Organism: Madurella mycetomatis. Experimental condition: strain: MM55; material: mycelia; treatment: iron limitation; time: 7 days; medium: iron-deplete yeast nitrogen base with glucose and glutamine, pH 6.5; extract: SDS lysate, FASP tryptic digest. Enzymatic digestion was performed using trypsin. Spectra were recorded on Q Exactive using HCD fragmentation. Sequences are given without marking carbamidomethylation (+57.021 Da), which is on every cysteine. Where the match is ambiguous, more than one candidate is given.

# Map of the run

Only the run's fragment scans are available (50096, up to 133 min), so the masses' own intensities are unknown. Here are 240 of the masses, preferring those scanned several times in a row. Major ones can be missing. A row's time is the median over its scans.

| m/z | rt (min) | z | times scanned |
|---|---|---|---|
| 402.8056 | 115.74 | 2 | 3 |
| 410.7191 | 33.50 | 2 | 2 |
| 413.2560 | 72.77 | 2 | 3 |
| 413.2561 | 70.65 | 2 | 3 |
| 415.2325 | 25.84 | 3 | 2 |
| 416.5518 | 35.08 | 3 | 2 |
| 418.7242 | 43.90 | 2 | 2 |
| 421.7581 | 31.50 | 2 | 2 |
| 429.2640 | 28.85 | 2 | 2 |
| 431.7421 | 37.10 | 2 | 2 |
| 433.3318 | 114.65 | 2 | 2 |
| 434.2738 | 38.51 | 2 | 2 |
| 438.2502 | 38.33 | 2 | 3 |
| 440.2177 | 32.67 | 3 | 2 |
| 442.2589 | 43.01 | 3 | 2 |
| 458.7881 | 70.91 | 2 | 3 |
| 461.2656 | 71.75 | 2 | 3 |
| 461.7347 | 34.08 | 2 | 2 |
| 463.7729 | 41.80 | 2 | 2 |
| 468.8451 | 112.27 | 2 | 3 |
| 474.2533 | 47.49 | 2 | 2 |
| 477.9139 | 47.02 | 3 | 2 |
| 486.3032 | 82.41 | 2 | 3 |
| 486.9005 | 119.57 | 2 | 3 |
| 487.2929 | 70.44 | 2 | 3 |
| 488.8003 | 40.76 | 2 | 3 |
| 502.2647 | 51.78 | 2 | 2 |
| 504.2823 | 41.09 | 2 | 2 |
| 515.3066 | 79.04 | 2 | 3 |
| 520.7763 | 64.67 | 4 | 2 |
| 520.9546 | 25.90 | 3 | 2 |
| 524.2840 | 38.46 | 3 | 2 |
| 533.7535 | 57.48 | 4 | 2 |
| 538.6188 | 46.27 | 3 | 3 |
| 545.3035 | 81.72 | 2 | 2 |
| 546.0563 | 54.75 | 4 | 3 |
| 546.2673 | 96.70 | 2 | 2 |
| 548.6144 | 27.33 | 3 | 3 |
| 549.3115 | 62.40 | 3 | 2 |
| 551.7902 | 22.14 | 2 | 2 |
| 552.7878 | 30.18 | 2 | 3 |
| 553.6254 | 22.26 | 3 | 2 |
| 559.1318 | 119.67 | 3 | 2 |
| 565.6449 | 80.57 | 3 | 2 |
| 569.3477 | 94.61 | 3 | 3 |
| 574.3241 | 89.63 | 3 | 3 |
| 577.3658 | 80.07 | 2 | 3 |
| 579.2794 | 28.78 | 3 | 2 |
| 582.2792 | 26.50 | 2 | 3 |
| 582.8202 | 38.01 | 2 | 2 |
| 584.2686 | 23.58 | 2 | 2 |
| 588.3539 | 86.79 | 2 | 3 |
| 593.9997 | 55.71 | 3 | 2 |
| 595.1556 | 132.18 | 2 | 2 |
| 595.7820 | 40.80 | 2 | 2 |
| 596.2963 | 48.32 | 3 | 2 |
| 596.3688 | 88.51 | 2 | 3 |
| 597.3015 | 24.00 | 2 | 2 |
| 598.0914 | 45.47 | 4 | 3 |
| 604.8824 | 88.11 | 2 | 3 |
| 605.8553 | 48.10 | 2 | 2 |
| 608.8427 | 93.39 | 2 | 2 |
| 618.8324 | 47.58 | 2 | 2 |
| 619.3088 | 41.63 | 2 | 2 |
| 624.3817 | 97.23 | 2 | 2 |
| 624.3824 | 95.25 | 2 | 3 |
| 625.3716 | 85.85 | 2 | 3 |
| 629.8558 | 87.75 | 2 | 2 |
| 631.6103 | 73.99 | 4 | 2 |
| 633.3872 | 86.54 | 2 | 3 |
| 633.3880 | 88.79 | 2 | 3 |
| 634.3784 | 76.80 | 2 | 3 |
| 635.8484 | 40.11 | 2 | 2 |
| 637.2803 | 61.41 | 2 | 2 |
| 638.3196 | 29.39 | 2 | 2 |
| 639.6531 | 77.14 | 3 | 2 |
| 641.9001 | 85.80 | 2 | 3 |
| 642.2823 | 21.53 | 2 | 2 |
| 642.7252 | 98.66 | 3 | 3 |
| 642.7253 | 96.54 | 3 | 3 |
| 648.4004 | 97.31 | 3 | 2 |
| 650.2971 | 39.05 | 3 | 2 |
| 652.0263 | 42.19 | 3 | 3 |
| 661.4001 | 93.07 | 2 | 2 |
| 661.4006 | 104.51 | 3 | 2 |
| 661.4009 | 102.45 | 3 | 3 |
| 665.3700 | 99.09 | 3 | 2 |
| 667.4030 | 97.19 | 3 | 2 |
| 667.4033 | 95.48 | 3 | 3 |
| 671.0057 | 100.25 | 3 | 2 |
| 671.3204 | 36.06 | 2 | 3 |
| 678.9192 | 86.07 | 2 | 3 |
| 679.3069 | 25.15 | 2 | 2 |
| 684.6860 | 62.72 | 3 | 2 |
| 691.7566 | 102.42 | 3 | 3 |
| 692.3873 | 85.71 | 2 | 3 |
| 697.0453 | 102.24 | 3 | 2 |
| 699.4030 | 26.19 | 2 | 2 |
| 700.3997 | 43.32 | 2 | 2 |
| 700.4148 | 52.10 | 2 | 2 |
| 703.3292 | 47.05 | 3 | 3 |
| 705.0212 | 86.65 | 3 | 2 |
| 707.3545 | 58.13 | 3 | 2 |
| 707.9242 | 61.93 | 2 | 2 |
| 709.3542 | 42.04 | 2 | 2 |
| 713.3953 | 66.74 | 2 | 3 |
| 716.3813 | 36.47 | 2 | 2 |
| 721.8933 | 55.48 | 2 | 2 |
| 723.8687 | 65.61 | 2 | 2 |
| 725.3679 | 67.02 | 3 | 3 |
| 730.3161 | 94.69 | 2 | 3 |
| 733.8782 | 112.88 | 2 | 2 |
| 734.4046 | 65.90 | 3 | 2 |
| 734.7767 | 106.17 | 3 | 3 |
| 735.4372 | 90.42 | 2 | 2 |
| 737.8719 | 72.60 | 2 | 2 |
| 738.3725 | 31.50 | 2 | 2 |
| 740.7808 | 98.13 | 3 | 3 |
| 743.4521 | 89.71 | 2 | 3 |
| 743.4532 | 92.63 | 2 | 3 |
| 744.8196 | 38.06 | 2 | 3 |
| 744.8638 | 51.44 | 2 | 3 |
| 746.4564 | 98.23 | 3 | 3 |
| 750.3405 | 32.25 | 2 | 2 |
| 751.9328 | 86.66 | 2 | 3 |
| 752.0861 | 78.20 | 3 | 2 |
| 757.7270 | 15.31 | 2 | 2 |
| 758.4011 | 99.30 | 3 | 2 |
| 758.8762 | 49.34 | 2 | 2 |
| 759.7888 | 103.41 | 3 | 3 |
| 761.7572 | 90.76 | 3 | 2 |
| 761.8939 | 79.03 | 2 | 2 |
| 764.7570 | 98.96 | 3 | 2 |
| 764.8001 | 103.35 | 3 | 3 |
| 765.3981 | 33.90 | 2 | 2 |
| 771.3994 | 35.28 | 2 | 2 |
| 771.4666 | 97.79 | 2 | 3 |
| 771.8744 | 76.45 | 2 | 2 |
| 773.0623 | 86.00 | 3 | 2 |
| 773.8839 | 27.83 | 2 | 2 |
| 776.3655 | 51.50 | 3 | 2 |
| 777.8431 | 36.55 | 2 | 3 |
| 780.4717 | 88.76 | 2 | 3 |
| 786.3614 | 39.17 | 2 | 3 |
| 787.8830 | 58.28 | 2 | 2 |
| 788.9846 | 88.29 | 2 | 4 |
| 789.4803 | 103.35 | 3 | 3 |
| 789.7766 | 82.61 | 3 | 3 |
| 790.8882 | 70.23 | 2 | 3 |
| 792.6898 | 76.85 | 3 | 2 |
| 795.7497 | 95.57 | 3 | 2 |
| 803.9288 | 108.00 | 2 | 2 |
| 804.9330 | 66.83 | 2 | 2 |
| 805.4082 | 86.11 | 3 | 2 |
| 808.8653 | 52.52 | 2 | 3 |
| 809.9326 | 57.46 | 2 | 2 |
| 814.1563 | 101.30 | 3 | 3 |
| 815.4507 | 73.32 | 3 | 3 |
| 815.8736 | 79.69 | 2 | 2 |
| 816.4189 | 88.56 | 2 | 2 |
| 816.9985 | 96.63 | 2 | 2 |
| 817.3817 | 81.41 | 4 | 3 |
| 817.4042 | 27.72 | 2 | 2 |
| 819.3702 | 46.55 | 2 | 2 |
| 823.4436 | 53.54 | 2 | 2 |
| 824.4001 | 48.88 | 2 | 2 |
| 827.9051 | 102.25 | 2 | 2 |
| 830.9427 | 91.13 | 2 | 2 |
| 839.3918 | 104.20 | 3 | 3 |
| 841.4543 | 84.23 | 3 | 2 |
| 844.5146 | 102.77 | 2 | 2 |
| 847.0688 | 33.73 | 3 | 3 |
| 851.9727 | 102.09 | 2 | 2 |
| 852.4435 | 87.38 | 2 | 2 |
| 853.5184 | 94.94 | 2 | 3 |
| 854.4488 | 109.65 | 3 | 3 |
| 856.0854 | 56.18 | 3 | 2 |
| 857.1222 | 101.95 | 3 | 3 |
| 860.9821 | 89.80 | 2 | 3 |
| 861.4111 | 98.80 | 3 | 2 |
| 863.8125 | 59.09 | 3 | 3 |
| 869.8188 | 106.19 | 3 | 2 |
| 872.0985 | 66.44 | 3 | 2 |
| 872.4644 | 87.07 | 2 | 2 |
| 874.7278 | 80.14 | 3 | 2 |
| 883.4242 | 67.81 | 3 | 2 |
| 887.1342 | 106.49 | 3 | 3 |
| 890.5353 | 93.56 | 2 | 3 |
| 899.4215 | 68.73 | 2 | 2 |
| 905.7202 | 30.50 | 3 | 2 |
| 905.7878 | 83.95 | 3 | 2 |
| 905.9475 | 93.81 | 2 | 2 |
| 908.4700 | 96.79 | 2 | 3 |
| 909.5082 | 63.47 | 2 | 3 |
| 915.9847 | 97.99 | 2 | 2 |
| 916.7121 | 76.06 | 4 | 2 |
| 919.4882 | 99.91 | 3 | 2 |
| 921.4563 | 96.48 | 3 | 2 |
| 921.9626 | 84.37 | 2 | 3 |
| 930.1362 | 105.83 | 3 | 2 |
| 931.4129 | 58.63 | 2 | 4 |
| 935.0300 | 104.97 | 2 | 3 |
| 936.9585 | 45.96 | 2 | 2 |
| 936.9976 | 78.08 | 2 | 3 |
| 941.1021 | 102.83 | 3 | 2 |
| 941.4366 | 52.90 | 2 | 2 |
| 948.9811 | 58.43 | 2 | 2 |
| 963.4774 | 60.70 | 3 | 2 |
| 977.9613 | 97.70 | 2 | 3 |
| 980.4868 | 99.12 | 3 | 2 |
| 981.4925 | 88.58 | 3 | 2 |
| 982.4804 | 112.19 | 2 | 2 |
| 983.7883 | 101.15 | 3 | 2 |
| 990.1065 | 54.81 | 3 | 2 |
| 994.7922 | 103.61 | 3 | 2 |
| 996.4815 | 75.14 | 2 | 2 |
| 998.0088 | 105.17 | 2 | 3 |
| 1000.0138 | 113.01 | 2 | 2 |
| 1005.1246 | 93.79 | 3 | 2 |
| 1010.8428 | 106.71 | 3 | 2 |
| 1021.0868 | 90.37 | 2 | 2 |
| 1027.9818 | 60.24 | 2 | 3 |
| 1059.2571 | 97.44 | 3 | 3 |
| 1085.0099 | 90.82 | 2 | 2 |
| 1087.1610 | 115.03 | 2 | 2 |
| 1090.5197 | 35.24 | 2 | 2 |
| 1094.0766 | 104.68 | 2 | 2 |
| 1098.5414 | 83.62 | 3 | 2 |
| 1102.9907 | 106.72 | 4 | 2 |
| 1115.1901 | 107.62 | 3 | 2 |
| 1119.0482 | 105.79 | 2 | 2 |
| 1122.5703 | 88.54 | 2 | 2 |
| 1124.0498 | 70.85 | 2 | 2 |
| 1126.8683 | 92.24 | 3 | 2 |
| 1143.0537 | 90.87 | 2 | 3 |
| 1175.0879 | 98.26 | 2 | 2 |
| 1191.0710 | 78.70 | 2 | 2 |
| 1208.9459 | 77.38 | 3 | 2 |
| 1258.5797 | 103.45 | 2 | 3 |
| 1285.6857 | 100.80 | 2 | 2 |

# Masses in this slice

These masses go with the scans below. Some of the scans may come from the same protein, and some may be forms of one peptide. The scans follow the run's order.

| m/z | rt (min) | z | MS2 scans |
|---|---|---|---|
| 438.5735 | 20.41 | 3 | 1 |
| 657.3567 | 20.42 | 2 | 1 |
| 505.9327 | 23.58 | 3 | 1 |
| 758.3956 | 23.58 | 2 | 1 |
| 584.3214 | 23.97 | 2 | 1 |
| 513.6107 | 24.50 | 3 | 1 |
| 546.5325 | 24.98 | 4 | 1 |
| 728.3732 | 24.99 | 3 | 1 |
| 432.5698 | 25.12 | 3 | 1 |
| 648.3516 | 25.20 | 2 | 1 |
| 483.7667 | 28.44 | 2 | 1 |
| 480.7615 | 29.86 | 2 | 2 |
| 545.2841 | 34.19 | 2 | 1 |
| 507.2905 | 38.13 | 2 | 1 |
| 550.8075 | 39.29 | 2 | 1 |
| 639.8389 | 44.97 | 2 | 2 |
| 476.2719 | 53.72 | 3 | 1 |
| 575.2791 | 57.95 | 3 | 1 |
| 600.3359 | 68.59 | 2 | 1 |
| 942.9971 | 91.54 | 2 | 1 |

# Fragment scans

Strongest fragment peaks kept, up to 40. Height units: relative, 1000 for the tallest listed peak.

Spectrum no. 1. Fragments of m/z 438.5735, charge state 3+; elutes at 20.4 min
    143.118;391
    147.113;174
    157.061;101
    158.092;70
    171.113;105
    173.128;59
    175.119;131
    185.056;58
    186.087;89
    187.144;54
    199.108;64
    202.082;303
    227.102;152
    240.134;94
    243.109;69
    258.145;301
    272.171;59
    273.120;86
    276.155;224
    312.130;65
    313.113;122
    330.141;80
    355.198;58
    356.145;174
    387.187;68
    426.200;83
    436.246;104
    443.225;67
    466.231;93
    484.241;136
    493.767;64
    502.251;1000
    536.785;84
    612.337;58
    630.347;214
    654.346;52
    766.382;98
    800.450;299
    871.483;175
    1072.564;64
Peak assignments: 147.113 [y1 +K], 276.155 [y2 +E], 502.251 [y4 +PE], 630.347 [y5 +K], 800.450 [y7 +GL], 871.483 [y8 +A], 436.246 [y8^2], 1072.564 [y10 +SN], 536.785 [y10^2], 443.225 [b5], 258.145 [y2-H2O], 387.187 [y3-H2O], 484.241 [y4-H2O], 612.337 [y5-H2O], 426.200 [b5-NH3], 143.118 [internal GI-CO], 158.092 [internal NA-CO], 171.113 [internal GI], 186.087 [internal NA], 199.108 [internal PE-CO], 202.082 [internal SN], 227.102 [internal PE], 243.109 [internal NAG], 273.120 [internal SNA], 330.141 [internal SNAG], 355.198 [internal KPE], 356.145 [internal PEE]
Best hit: AGISNAGLKPEEK
Match probability: 0.99
Source protein: pyridoxal 5'-phosphate synthase (glutamine hydrolyzing) (MMYC01_203934, A0A175WCW2)

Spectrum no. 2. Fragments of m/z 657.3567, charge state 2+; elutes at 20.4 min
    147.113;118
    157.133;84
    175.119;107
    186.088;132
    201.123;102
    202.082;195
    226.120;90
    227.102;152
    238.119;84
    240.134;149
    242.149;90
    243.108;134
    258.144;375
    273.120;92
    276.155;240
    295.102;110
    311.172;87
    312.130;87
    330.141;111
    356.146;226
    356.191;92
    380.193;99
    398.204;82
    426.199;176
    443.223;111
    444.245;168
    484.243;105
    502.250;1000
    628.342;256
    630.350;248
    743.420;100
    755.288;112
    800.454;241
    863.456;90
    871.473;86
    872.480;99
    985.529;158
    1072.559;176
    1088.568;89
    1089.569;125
Same neutral mass as scan 1, in a different charge state and at about the same time. Shared peaks include that scan's b5, y1, y2, y4, y5, y7 and y10.
Peak assignments: 147.113 [y1 +K], 276.155 [y2 +E], 502.250 [y4 +PE], 630.350 [y5 +K], 743.420 [y6 +L], 800.454 [y7 +G], 985.529 [y9 +NA], 1072.559 [y10 +S], 242.149 [b3 +AGI], 443.223 [b5 +SN], 258.144 [y2-H2O], 484.243 [y4-H2O], 311.172 [b4-H2O], 426.199 [b5-NH3], 186.088 [internal NA], 201.123 [internal IS], 202.082 [internal SN], 227.102 [internal PE], 243.108 [internal NAG], 273.120 [internal SNA], 330.141 [internal SNAG], 356.146 [internal PEE], 356.191 [internal NAGL]
Best hit: AGISNAGLKPEEK
Match probability: 0.99
Source protein: pyridoxal 5'-phosphate synthase (glutamine hydrolyzing) (MMYC01_203934, A0A175WCW2)

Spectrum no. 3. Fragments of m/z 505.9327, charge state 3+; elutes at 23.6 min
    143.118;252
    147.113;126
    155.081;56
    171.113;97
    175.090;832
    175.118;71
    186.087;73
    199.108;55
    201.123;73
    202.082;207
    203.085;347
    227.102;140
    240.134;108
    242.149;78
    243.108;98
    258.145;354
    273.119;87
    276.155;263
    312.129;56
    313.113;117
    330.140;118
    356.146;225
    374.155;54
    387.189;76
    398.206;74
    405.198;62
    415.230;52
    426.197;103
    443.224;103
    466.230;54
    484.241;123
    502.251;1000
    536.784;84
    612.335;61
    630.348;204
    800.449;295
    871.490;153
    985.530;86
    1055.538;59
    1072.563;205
Relative to scan 2, the neutral mass is about 202.08 Da heavier. Recurring here: scan 2's y1, y2, y4, y5, y7, y9 and y10.
Peak assignments: 147.113 [y1 +K], 276.155 [y2 +E], 405.198 [y3 +E], 502.251 [y4 +P], 630.348 [y5 +K], 800.449 [y7 +GL], 871.490 [y8 +A], 985.530 [y9 +N], 1072.563 [y10 +S], 536.784 [y10^2], 203.085 [b2 +AM], 258.145 [y2-H2O], 387.189 [y3-H2O], 484.241 [y4-H2O], 612.335 [y5-H2O], 1055.538 [y10-NH3], 175.090 [a2], 143.118 [internal GI-CO], 171.113 [internal GI], 186.087 [internal NA], 199.108 [internal PE-CO], 201.123 [internal IS], 202.082 [internal SN], 227.102 [internal PE], 242.149 [internal AGI], 243.108 [internal NAG], 273.119 [internal SNA], 330.140 [internal SNAG], 356.146 [internal PEE]
Best hit: AMAGISNAGLKPEEK
Match probability: 0.99
Source protein: pyridoxal 5'-phosphate synthase (glutamine hydrolyzing) (MMYC01_203934, A0A175WCW2)

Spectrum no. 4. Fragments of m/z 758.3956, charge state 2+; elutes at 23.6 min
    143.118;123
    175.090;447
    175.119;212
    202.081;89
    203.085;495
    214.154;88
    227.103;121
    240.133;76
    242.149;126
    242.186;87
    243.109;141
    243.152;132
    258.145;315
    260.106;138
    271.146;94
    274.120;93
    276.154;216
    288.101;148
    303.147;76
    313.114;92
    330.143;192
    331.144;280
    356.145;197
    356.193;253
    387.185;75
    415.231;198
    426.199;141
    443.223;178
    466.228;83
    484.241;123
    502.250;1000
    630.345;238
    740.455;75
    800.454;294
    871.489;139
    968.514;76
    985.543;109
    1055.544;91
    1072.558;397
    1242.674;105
The same neutral mass as scan 3, at another charge and at about the same time. Recurring here: scan 3's b2, y2, y4, y5, y7, y8, y9 and y10.
Peak assignments: 276.154 [y2 +EK], 502.250 [y4 +PE], 630.345 [y5 +K], 800.454 [y7 +GL], 871.489 [y8 +A], 985.543 [y9 +N], 1072.558 [y10 +S], 1242.674 [y12 +GI], 203.085 [b2 +AM], 274.120 [b3 +A], 331.144 [b4 +G], 258.145 [y2-H2O], 387.185 [y3-H2O], 484.241 [y4-H2O], 968.514 [y9-NH3], 1055.544 [y10-NH3], 175.090 [a2], 303.147 [a4], 202.081 [internal SN], 227.103 [internal PE], 242.149 [internal AGI], 242.186 [internal LK], 243.109 [internal NAG], 260.106 [internal MAG], 330.143 [internal SNAG], 356.145 [internal PEE], 356.193 [internal NAGL]
Best hit: AMAGISNAGLKPEEK
Match probability: 0.99
Source protein: pyridoxal 5'-phosphate synthase (glutamine hydrolyzing) (MMYC01_203934, A0A175WCW2)

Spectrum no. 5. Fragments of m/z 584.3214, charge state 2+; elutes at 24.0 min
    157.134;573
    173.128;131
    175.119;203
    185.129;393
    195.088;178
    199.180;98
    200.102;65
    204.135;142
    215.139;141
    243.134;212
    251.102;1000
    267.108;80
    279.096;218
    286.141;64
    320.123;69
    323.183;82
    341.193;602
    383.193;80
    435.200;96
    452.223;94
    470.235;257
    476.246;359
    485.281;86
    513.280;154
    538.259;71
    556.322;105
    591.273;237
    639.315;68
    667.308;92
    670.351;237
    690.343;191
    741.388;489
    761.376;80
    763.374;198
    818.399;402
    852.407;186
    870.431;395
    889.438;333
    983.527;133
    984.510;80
Peak assignments: 204.135 [y2 +GK], 341.193 [y3 +H], 470.235 [y4 +E], 670.351 [y6 +SI], 741.388 [y7 +A], 870.431 [y8 +E], 185.129 [b2 +AL], 323.183 [y3-H2O], 452.223 [y4-H2O], 157.134 [a2], 195.088 [internal HG], 215.139 [internal IE-CO], 243.134 [internal IE], 267.108 [internal EH]
Best hit: ALIEASIEHGK
Match probability: 0.99
Source protein: pyridoxal 5'-phosphate synthase (glutamine hydrolyzing) (MMYC01_203934, A0A175WCW2)

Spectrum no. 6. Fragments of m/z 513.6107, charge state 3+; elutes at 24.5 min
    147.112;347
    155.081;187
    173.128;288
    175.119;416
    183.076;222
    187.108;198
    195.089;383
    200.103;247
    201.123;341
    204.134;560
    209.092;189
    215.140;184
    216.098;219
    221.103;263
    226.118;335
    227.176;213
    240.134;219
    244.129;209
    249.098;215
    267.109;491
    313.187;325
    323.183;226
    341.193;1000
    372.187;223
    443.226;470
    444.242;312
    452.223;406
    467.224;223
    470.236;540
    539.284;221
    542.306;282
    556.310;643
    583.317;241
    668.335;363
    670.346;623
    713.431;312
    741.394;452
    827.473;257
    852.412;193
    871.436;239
Relative to scan 5, this peptide measures about 371.18 Da heavier. Shared peaks include that scan's y2, y3, y4, y6 and y7. Moved by the same mass: scan 5's b2 to 556.310 (b5 here).
Peak assignments: 147.112 [y1 +K], 204.134 [y2 +G], 341.193 [y3 +H], 470.236 [y4 +E], 583.317 [y5 +I], 670.346 [y6 +S], 741.394 [y7 +A], 244.129 [b2 +DK], 372.187 [b3 +Q], 443.226 [b4 +A], 556.310 [b5 +L], 187.108 [y2-NH3], 323.183 [y3-H2O], 452.223 [y4-H2O], 852.412 [y8-H2O], 226.118 [b2-H2O], 539.284 [b5-NH3], 173.128 [internal SI-CO], 195.089 [internal HG], 200.103 [internal QA], 201.123 [internal SI], 227.176 [internal LI], 249.098 [internal EH-H2O], 267.109 [internal EH], 313.187 [internal QAL], 467.224 [internal SIEH]
Best hit: DKQALIEASIEHGK
Match probability: 0.99
Source protein: pyridoxal 5'-phosphate synthase (glutamine hydrolyzing) (MMYC01_203934, A0A175WCW2)

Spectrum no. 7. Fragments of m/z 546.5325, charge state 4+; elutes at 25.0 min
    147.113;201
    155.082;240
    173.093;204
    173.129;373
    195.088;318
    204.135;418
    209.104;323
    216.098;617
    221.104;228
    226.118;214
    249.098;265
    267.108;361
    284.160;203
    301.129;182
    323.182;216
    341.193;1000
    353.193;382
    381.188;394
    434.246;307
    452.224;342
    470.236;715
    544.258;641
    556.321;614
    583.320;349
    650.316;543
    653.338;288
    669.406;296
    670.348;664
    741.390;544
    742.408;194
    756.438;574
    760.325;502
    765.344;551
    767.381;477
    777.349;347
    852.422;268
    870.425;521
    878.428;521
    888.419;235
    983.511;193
Relative to scan 6, the neutral mass is about 644.29 Da heavier. Shared peaks include scan 6's y1, y2, y3, y4, y5, y6 and y7. Shifted by that mass: that scan's b2 to 888.419 (b8 here).
Peak assignments: 147.113 [y1 +K], 204.135 [y2 +G], 341.193 [y3 +H], 470.236 [y4 +E], 583.320 [y5 +I], 670.348 [y6 +S], 741.390 [y7 +A], 870.425 [y8 +E], 983.511 [y9 +I], 173.093 [b2 +AT], 381.188 [b4 +AH], 760.325 [b7 +YTD], 888.419 [b8 +K], 323.182 [y3-H2O], 452.224 [y4-H2O], 852.422 [y8-H2O], 155.082 [b2-H2O], 226.118 [b3-H2O], 353.193 [a4], 195.088 [internal HG], 209.104 [internal AH], 249.098 [internal EH-H2O], 267.108 [internal EH], 301.129 [internal HY]
Best hit: ATAHYTDKQALIEASIEHGK
Match probability: 0.99
Source protein: pyridoxal 5'-phosphate synthase (glutamine hydrolyzing) (MMYC01_203934, A0A175WCW2)

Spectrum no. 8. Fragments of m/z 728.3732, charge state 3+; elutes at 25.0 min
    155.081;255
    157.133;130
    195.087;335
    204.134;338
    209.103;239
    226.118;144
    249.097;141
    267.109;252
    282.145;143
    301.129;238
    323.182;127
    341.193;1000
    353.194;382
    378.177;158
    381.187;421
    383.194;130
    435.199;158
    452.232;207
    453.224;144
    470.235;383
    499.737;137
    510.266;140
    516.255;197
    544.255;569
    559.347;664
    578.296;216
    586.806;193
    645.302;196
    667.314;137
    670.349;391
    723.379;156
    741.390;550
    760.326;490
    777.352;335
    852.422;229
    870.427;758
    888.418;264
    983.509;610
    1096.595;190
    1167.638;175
The same neutral mass as scan 7, in a different charge state and at about the same time. Recurring here: scan 7's b8, y2, y3, y4, y6, y7, y8 and y9.
Peak assignments: 204.134 [y2 +GK], 341.193 [y3 +H], 470.235 [y4 +E], 670.349 [y6 +SI], 741.390 [y7 +A], 870.427 [y8 +E], 983.509 [y9 +I], 1096.595 [y10 +L], 1167.638 [y11 +A], 381.187 [b4], 544.255 [b5 +Y], 645.302 [b6 +T], 760.326 [b7 +D], 888.418 [b8 +K], 323.182 [y3-H2O], 452.232 [y4-H2O], 723.379 [y7-H2O], 852.422 [y8-H2O], 155.081 [b2-H2O], 226.118 [b3-H2O], 499.737 [b9-H2O^2], 353.194 [a4], 516.255 [a5], 195.087 [internal HG], 209.103 [internal AH], 249.097 [internal EH-H2O], 267.109 [internal EH], 301.129 [internal HY]
Best hit: ATAHYTDKQALIEASIEHGK
Match probability: 0.99
Source protein: pyridoxal 5'-phosphate synthase (glutamine hydrolyzing) (MMYC01_203934, A0A175WCW2)

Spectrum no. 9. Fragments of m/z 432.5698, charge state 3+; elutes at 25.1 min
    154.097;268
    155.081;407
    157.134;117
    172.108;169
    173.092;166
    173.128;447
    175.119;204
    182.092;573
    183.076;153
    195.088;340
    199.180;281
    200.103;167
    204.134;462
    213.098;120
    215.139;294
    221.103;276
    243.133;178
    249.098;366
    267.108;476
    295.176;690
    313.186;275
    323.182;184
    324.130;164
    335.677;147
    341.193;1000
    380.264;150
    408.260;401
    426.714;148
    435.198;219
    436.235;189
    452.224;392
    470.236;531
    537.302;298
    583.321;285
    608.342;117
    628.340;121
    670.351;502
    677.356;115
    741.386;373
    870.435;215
Against scan 5, this peptide measures about 128.06 Da heavier. Recurring here: scan 5's y2, y3, y4, y6, y7 and y8. Moved by the same mass: that scan's b2 to 313.186 (b3 here).
Peak assignments: 204.134 [y2 +GK], 341.193 [y3 +H], 470.236 [y4 +E], 583.321 [y5 +I], 670.351 [y6 +S], 335.677 [y6^2], 741.386 [y7 +A], 870.435 [y8 +E], 200.103 [b2 +QA], 313.186 [b3 +L], 323.182 [y3-H2O], 452.224 [y4-H2O], 426.714 [y8-H2O^2], 182.092 [b2-H2O], 183.076 [b2-NH3], 295.176 [b3-H2O], 408.260 [b4-H2O], 537.302 [b5-H2O], 608.342 [b6-H2O], 172.108 [a2], 195.088 [internal HG], 215.139 [internal IE-CO], 243.133 [internal IE], 249.098 [internal EH-H2O], 267.108 [internal EH], 324.130 [internal EHG]
Best hit: QALIEASIEHGK
Match probability: 0.99
Source protein: pyridoxal 5'-phosphate synthase (glutamine hydrolyzing) (MMYC01_203934, A0A175WCW2)

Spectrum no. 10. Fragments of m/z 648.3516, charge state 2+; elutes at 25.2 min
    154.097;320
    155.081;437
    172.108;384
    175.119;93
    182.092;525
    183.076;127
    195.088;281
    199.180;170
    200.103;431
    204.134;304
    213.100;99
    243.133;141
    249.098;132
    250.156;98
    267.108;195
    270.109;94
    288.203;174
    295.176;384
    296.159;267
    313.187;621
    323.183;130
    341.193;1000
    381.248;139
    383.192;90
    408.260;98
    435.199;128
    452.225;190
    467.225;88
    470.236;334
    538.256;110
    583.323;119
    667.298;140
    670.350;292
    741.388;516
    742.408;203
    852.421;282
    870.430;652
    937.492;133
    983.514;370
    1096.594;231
The same neutral mass as scan 9, in a different charge state and at about the same time. Recurring here: scan 9's b3, y2, y3, y4, y5, y6, y7 and y8.
Peak assignments: 204.134 [y2 +GK], 341.193 [y3 +H], 470.236 [y4 +E], 583.323 [y5 +I], 670.350 [y6 +S], 741.388 [y7 +A], 870.430 [y8 +E], 983.514 [y9 +I], 1096.594 [y10 +L], 200.103 [b2 +QA], 313.187 [b3 +L], 323.183 [y3-H2O], 452.225 [y4-H2O], 852.421 [y8-H2O], 182.092 [b2-H2O], 183.076 [b2-NH3], 295.176 [b3-H2O], 296.159 [b3-NH3], 408.260 [b4-H2O], 937.492 [b9-H2O], 172.108 [a2], 195.088 [internal HG], 243.133 [internal IE], 249.098 [internal EH-H2O], 267.108 [internal EH], 467.225 [internal SIEH]
Best hit: QALIEASIEHGK
Match probability: 0.99
Source protein: pyridoxal 5'-phosphate synthase (glutamine hydrolyzing) (MMYC01_203934, A0A175WCW2)

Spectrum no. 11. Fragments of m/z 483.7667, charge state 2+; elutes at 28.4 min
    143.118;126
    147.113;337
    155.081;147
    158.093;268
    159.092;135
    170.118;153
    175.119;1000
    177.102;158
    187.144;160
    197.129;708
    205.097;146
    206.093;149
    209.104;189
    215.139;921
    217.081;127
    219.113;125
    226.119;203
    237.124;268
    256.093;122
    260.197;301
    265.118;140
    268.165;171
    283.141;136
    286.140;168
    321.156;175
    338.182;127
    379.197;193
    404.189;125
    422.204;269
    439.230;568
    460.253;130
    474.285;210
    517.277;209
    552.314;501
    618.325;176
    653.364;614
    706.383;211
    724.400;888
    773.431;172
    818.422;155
Peak assignments: 175.119 [y1 +R], 338.182 [y2 +Y], 439.230 [y3 +T], 552.314 [y4 +I], 653.364 [y5 +T], 724.400 [y6 +A], 158.093 [y1-NH3], 321.156 [y2-NH3], 422.204 [y3-NH3], 706.383 [y6-H2O], 215.139 [a2], 237.124 [internal TY-CO], 265.118 [internal TY]
Best hit: EIATITYR
Match probability: 0.99
Source protein: Putative serine-O-acetyltransferase cys2 (MMYC01_206867, A0A175VPE1)

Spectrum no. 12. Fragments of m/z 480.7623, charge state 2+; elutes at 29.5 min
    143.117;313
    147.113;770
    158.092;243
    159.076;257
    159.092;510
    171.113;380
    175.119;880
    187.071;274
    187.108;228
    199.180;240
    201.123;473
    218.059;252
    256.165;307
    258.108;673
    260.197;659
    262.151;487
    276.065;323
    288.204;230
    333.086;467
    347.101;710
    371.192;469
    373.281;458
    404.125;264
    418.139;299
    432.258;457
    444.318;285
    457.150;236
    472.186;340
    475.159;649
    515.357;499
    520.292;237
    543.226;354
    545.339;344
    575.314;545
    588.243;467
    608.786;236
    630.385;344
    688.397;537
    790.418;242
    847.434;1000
Peak assignments: 147.113 [y1 +K], 260.197 [y2 +L], 373.281 [y3 +L], 444.318 [y4 +A], 515.357 [y5 +A], 630.385 [y6 +D], 790.418 [y7 +C], 847.434 [y8 +G], 171.113 [b2 +IG], 588.243 [b6], 143.117 [a2], 256.165 [internal AAL], 258.108 [internal DAA], 333.086 [internal GCD], 347.101 [internal CDA], 371.192 [internal DAAL], 404.125 [internal GCDA], 418.139 [internal CDAA]
Best hit: IGCDAALLK
Match probability: 0.99
Source protein: pyridoxal 5'-phosphate synthase (glutamine hydrolyzing) (MMYC01_203934, A0A175WCW2)

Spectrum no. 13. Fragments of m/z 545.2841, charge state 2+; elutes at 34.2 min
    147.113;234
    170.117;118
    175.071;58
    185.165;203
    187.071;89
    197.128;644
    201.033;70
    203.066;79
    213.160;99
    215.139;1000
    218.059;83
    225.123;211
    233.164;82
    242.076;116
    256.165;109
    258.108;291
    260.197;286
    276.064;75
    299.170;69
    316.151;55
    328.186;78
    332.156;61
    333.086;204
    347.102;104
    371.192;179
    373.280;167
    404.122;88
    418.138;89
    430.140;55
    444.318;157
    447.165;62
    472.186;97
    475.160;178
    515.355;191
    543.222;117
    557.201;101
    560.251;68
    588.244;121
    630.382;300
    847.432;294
Relative to scan 12, this peptide measures about 129.04 Da heavier. Shared peaks include that scan's y1, y2, y3, y4, y5, y6 and y8.
Peak assignments: 147.113 [y1 +K], 260.197 [y2 +L], 373.280 [y3 +L], 444.318 [y4 +A], 515.355 [y5 +A], 630.382 [y6 +D], 847.432 [y8 +GC], 225.123 [b2-H2O], 557.201 [b5-H2O], 215.139 [a2], 187.071 [internal DA], 218.059 [internal GC], 256.165 [internal AAL], 258.108 [internal DAA], 276.064 [internal CD], 333.086 [internal GCD], 347.102 [internal CDA], 371.192 [internal DAAL], 404.122 [internal GCDA], 418.138 [internal CDAA]
Best hit: EIGCDAALLK
Match probability: 0.99
Source protein: pyridoxal 5'-phosphate synthase (glutamine hydrolyzing) (MMYC01_203934, A0A175WCW2)

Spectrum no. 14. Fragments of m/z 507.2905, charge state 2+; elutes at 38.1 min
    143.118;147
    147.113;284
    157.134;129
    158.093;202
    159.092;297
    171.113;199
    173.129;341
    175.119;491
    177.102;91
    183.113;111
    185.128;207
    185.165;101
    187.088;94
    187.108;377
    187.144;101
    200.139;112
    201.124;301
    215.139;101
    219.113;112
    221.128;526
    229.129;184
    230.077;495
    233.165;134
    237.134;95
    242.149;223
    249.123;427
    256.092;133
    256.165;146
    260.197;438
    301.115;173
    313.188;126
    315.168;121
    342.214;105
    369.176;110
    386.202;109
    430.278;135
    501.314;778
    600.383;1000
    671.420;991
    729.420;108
Peak assignments: 175.119 [y1 +R], 430.278 [y4 +ALA], 501.314 [y5 +A], 600.383 [y6 +V], 671.420 [y7 +A], 230.077 [b3 +GGD], 158.093 [y1-NH3], 229.129 [y2-NH3], 342.214 [y3-NH3], 143.118 [internal AV-CO], 157.134 [internal LA-CO], 171.113 [internal AV], 185.128 [internal LA], 242.149 [internal AVA], 256.165 [internal AAL], 313.188 [internal AVAA]
Best hit: GGDLAVAALAR
Match probability: 0.99
Source protein: pyridoxal 5'-phosphate synthase (glutamine hydrolyzing) (MMYC01_203934, A0A175WCW2)

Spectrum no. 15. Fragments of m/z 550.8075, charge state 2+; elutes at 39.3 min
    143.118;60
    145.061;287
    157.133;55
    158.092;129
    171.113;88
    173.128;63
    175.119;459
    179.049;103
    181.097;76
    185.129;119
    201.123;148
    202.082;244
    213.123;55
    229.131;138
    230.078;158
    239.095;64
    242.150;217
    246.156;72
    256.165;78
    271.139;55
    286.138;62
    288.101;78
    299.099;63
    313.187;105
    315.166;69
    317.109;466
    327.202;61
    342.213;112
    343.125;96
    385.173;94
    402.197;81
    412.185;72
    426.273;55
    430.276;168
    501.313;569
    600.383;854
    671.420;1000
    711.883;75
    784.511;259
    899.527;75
Against scan 14, the neutral mass is about 87.03 Da heavier. The peaks in common include scan 14's y1, y4, y5, y6 and y7. Moved by the same mass: that scan's b3 to 317.109 (b4 here).
Peak assignments: 175.119 [y1 +R], 246.156 [y2 +A], 430.276 [y4 +AL], 501.313 [y5 +A], 600.383 [y6 +V], 671.420 [y7 +A], 784.511 [y8 +L], 899.527 [y9 +D], 145.061 [b2 +SG], 202.082 [b3 +G], 317.109 [b4 +D], 158.092 [y1-NH3], 229.131 [y2-NH3], 342.213 [y3-NH3], 299.099 [b4-H2O], 412.185 [b5-H2O], 143.118 [internal AV-CO], 157.133 [internal LA-CO], 171.113 [internal AV], 185.129 [internal LA], 230.078 [internal GGD], 242.150 [internal AVA], 256.165 [internal AAL], 286.138 [internal GDL], 313.187 [internal AVAA], 327.202 [internal AALA]
Best hit: SGGDLAVAALAR
Match probability: 0.99
Source protein: pyridoxal 5'-phosphate synthase (glutamine hydrolyzing) (MMYC01_203934, A0A175WCW2)

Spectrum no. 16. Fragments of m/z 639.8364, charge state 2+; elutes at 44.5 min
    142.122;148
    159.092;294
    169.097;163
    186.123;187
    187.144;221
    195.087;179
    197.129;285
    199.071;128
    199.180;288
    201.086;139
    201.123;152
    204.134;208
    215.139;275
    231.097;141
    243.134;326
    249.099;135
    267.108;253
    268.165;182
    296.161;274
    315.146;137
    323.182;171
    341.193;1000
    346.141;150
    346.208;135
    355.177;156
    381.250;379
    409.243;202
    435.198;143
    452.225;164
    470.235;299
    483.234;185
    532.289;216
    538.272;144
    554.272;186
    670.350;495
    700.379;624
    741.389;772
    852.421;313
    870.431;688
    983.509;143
Compared with scan 9, this peptide measures about 17.03 Da lighter. Recurring here: scan 9's y2, y3, y4, y6, y7 and y8. Moved by the same mass: scan 9's b3 to 296.161.
Peak assignments: 204.134 [y2 +GK], 341.193 [y3 +H], 470.235 [y4 +E], 670.350 [y6 +SI], 741.389 [y7 +A], 870.431 [y8 +E], 983.509 [y9 +I], 296.161 [b3 +(-17.03)-QAL], 409.243 [b4 +I], 538.272 [b10^2], 186.123 [y2-H2O], 323.182 [y3-H2O], 452.225 [y4-H2O], 852.421 [y8-H2O], 268.165 [a3], 381.250 [a4], 195.087 [internal HG], 201.086 [internal EA], 201.123 [internal SI], 215.139 [internal IE-CO], 243.134 [internal IE], 249.099 [internal EH-H2O], 267.108 [internal EH]
Best hit: (-17.03)-QALIEASIEHGK
Match probability: 0.99
Source protein: pyridoxal 5'-phosphate synthase (glutamine hydrolyzing) (MMYC01_203934, A0A175WCW2)

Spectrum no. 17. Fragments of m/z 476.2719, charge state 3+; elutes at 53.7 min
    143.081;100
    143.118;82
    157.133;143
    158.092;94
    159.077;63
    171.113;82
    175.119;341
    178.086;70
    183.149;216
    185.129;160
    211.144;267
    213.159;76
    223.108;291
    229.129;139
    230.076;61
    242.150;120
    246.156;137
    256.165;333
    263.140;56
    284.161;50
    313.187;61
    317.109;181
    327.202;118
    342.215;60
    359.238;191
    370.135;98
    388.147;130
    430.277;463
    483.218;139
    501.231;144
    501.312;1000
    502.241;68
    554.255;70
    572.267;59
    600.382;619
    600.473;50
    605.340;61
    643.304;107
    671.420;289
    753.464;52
Against scan 15, this peptide measures about 326.19 Da heavier. Recurring here: that scan's y1, y2, y4, y5, y6 and y7. Moved by the same mass: that scan's b4 to 643.304 (b8 here).
Peak assignments: 175.119 [y1 +R], 246.156 [y2 +A], 359.238 [y3 +L], 430.277 [y4 +A], 501.312 [y5 +A], 600.382 [y6 +V], 671.420 [y7 +A], 143.081 [b2 +AA], 256.165 [b3 +L], 327.202 [b4 +A], 643.304 [b8], 158.092 [y1-NH3], 229.129 [y2-NH3], 342.215 [y3-NH3], 143.118 [internal AV-CO], 157.133 [internal AL-CO], 159.077 [internal AS], 171.113 [internal AV], 185.129 [internal AL], 230.076 [internal GGD], 242.150 [internal AVA], 313.187 [internal AVAA], 317.109 [internal SGGD]
Best hit: AALASGGDLAVAALAR
Match probability: 0.99
Source protein: pyridoxal 5'-phosphate synthase (glutamine hydrolyzing) (MMYC01_203934, A0A175WCW2)

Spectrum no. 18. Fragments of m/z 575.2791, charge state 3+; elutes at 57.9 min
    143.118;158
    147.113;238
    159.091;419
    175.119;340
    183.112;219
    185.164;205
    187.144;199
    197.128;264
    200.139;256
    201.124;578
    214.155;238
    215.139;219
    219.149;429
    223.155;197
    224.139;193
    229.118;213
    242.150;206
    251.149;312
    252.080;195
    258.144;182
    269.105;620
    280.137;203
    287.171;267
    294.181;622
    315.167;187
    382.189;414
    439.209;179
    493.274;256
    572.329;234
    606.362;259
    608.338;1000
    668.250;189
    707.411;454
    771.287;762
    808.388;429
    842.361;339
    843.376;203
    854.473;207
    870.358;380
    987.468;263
Peak assignments: 147.113 [y1 +K], 294.181 [y2 +F], 608.338 [y6], 707.411 [y7 +V], 854.473 [y8 +F], 269.105 [b2 +MH], 382.189 [b3 +L], 439.209 [b4 +G], 771.287 [b7 +CDG], 870.358 [b8 +V], 842.361 [a8], 258.144 [internal SGI], 315.167 [internal GSGI]
Best hit: MHLGCDGVFVGSGIFK
Match probability: 0.99
Source protein: pyridoxal 5'-phosphate synthase (glutamine hydrolyzing) (MMYC01_203934, A0A175WCW2)

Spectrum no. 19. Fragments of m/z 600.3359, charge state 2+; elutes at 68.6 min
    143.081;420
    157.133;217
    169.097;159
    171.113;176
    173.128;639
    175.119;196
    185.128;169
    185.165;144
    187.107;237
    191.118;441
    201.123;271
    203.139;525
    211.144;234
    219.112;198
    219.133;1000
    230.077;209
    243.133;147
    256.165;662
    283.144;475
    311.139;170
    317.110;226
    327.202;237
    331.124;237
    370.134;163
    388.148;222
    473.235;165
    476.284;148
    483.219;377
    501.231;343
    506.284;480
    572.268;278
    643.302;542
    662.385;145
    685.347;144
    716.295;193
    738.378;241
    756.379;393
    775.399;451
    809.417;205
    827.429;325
Against scan 17, this peptide measures about 227.14 Da lighter. The peaks in common include that scan's b2, b3, b4 and b8. Moved by the same mass: scan 17's y4 to 203.139 (y2 here).
Peak assignments: 203.139 [y2 +AL], 143.081 [b2 +AA], 256.165 [b3 +L], 327.202 [b4 +A], 643.302 [b8], 827.429 [b10 +LA], 185.128 [y2-H2O], 738.378 [b9-H2O], 809.417 [b10-H2O], 230.077 [internal GGD], 317.110 [internal SGGD]
Best hit: AALASGGDLAVAAL
Match probability: 0.99
Source protein: pyridoxal 5'-phosphate synthase (glutamine hydrolyzing) (MMYC01_203934, A0A175WCW2)

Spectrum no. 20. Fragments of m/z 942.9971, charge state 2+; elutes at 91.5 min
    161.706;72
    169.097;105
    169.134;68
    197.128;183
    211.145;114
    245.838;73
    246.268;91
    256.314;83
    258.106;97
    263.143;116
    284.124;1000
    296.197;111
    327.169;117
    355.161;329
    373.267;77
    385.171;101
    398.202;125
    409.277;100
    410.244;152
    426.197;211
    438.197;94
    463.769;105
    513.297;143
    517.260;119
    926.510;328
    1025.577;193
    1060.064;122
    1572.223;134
Peak assignments: 263.143 [y2 +LM], 211.145 [b2 +LP], 409.277 [b4 +VV], 926.510 [b10], 1025.577 [b11 +V]
Best hit: LPVVNFAAGGVATPADAALM
Match probability: 0.90
Source protein: pyridoxal 5'-phosphate synthase (glutamine hydrolyzing) (MMYC01_203934, A0A175WCW2)

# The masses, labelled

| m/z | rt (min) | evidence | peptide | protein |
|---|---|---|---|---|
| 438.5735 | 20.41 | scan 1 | AGISNAGLKPEEK | pyridoxal 5'-phosphate synthase (glutamine hydrolyzing) (A0A175WCW2) |
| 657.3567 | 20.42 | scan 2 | AGISNAGLKPEEK | pyridoxal 5'-phosphate synthase (glutamine hydrolyzing) (A0A175WCW2) |
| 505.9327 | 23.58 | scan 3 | AMAGISNAGLKPEEK | pyridoxal 5'-phosphate synthase (glutamine hydrolyzing) (A0A175WCW2) |
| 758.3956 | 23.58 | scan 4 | AMAGISNAGLKPEEK | pyridoxal 5'-phosphate synthase (glutamine hydrolyzing) (A0A175WCW2) |
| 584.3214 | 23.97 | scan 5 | ALIEASIEHGK | pyridoxal 5'-phosphate synthase (glutamine hydrolyzing) (A0A175WCW2) |
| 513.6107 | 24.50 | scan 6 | DKQALIEASIEHGK | pyridoxal 5'-phosphate synthase (glutamine hydrolyzing) (A0A175WCW2) |
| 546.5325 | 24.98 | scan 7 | ATAHYTDKQALIEASIEHGK | pyridoxal 5'-phosphate synthase (glutamine hydrolyzing) (A0A175WCW2) |
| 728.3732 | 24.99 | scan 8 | ATAHYTDKQALIEASIEHGK | pyridoxal 5'-phosphate synthase (glutamine hydrolyzing) (A0A175WCW2) |
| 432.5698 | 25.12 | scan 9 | QALIEASIEHGK | pyridoxal 5'-phosphate synthase (glutamine hydrolyzing) (A0A175WCW2) |
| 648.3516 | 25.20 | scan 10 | QALIEASIEHGK | pyridoxal 5'-phosphate synthase (glutamine hydrolyzing) (A0A175WCW2) |
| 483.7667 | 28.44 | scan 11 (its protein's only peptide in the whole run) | EIATITYR | Putative serine-O-acetyltransferase cys2 (A0A175VPE1) (rests on one peptide) |
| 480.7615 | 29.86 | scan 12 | IGCDAALLK | pyridoxal 5'-phosphate synthase (glutamine hydrolyzing) (A0A175WCW2) |
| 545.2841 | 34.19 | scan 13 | EIGCDAALLK | pyridoxal 5'-phosphate synthase (glutamine hydrolyzing) (A0A175WCW2) |
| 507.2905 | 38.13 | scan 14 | GGDLAVAALAR | pyridoxal 5'-phosphate synthase (glutamine hydrolyzing) (A0A175WCW2) |
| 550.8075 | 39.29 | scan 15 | SGGDLAVAALAR | pyridoxal 5'-phosphate synthase (glutamine hydrolyzing) (A0A175WCW2) |
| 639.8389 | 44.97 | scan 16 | (-17.03)-QALIEASIEHGK | pyridoxal 5'-phosphate synthase (glutamine hydrolyzing) (A0A175WCW2) |
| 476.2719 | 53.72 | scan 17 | AALASGGDLAVAALAR | pyridoxal 5'-phosphate synthase (glutamine hydrolyzing) (A0A175WCW2) |
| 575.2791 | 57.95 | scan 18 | MHLGCDGVFVGSGIFK | pyridoxal 5'-phosphate synthase (glutamine hydrolyzing) (A0A175WCW2) |
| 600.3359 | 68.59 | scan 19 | AALASGGDLAVAAL | pyridoxal 5'-phosphate synthase (glutamine hydrolyzing) (A0A175WCW2) |
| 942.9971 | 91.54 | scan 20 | LPVVNFAAGGVATPADAALM | pyridoxal 5'-phosphate synthase (glutamine hydrolyzing) (A0A175WCW2) |

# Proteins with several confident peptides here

- Scans 1, 2, 3, 4, 5, 6, 7, 8, 9, 10, 12, 13, 14, 15, 16, 17, 18, 19 and 20: 14 peptides of pyridoxal 5'-phosphate synthase (glutamine hydrolyzing) (MMYC01_203934, A0A175WCW2). These scans cover residues 187-212, 220-255 and 273-307 of its 313 residues.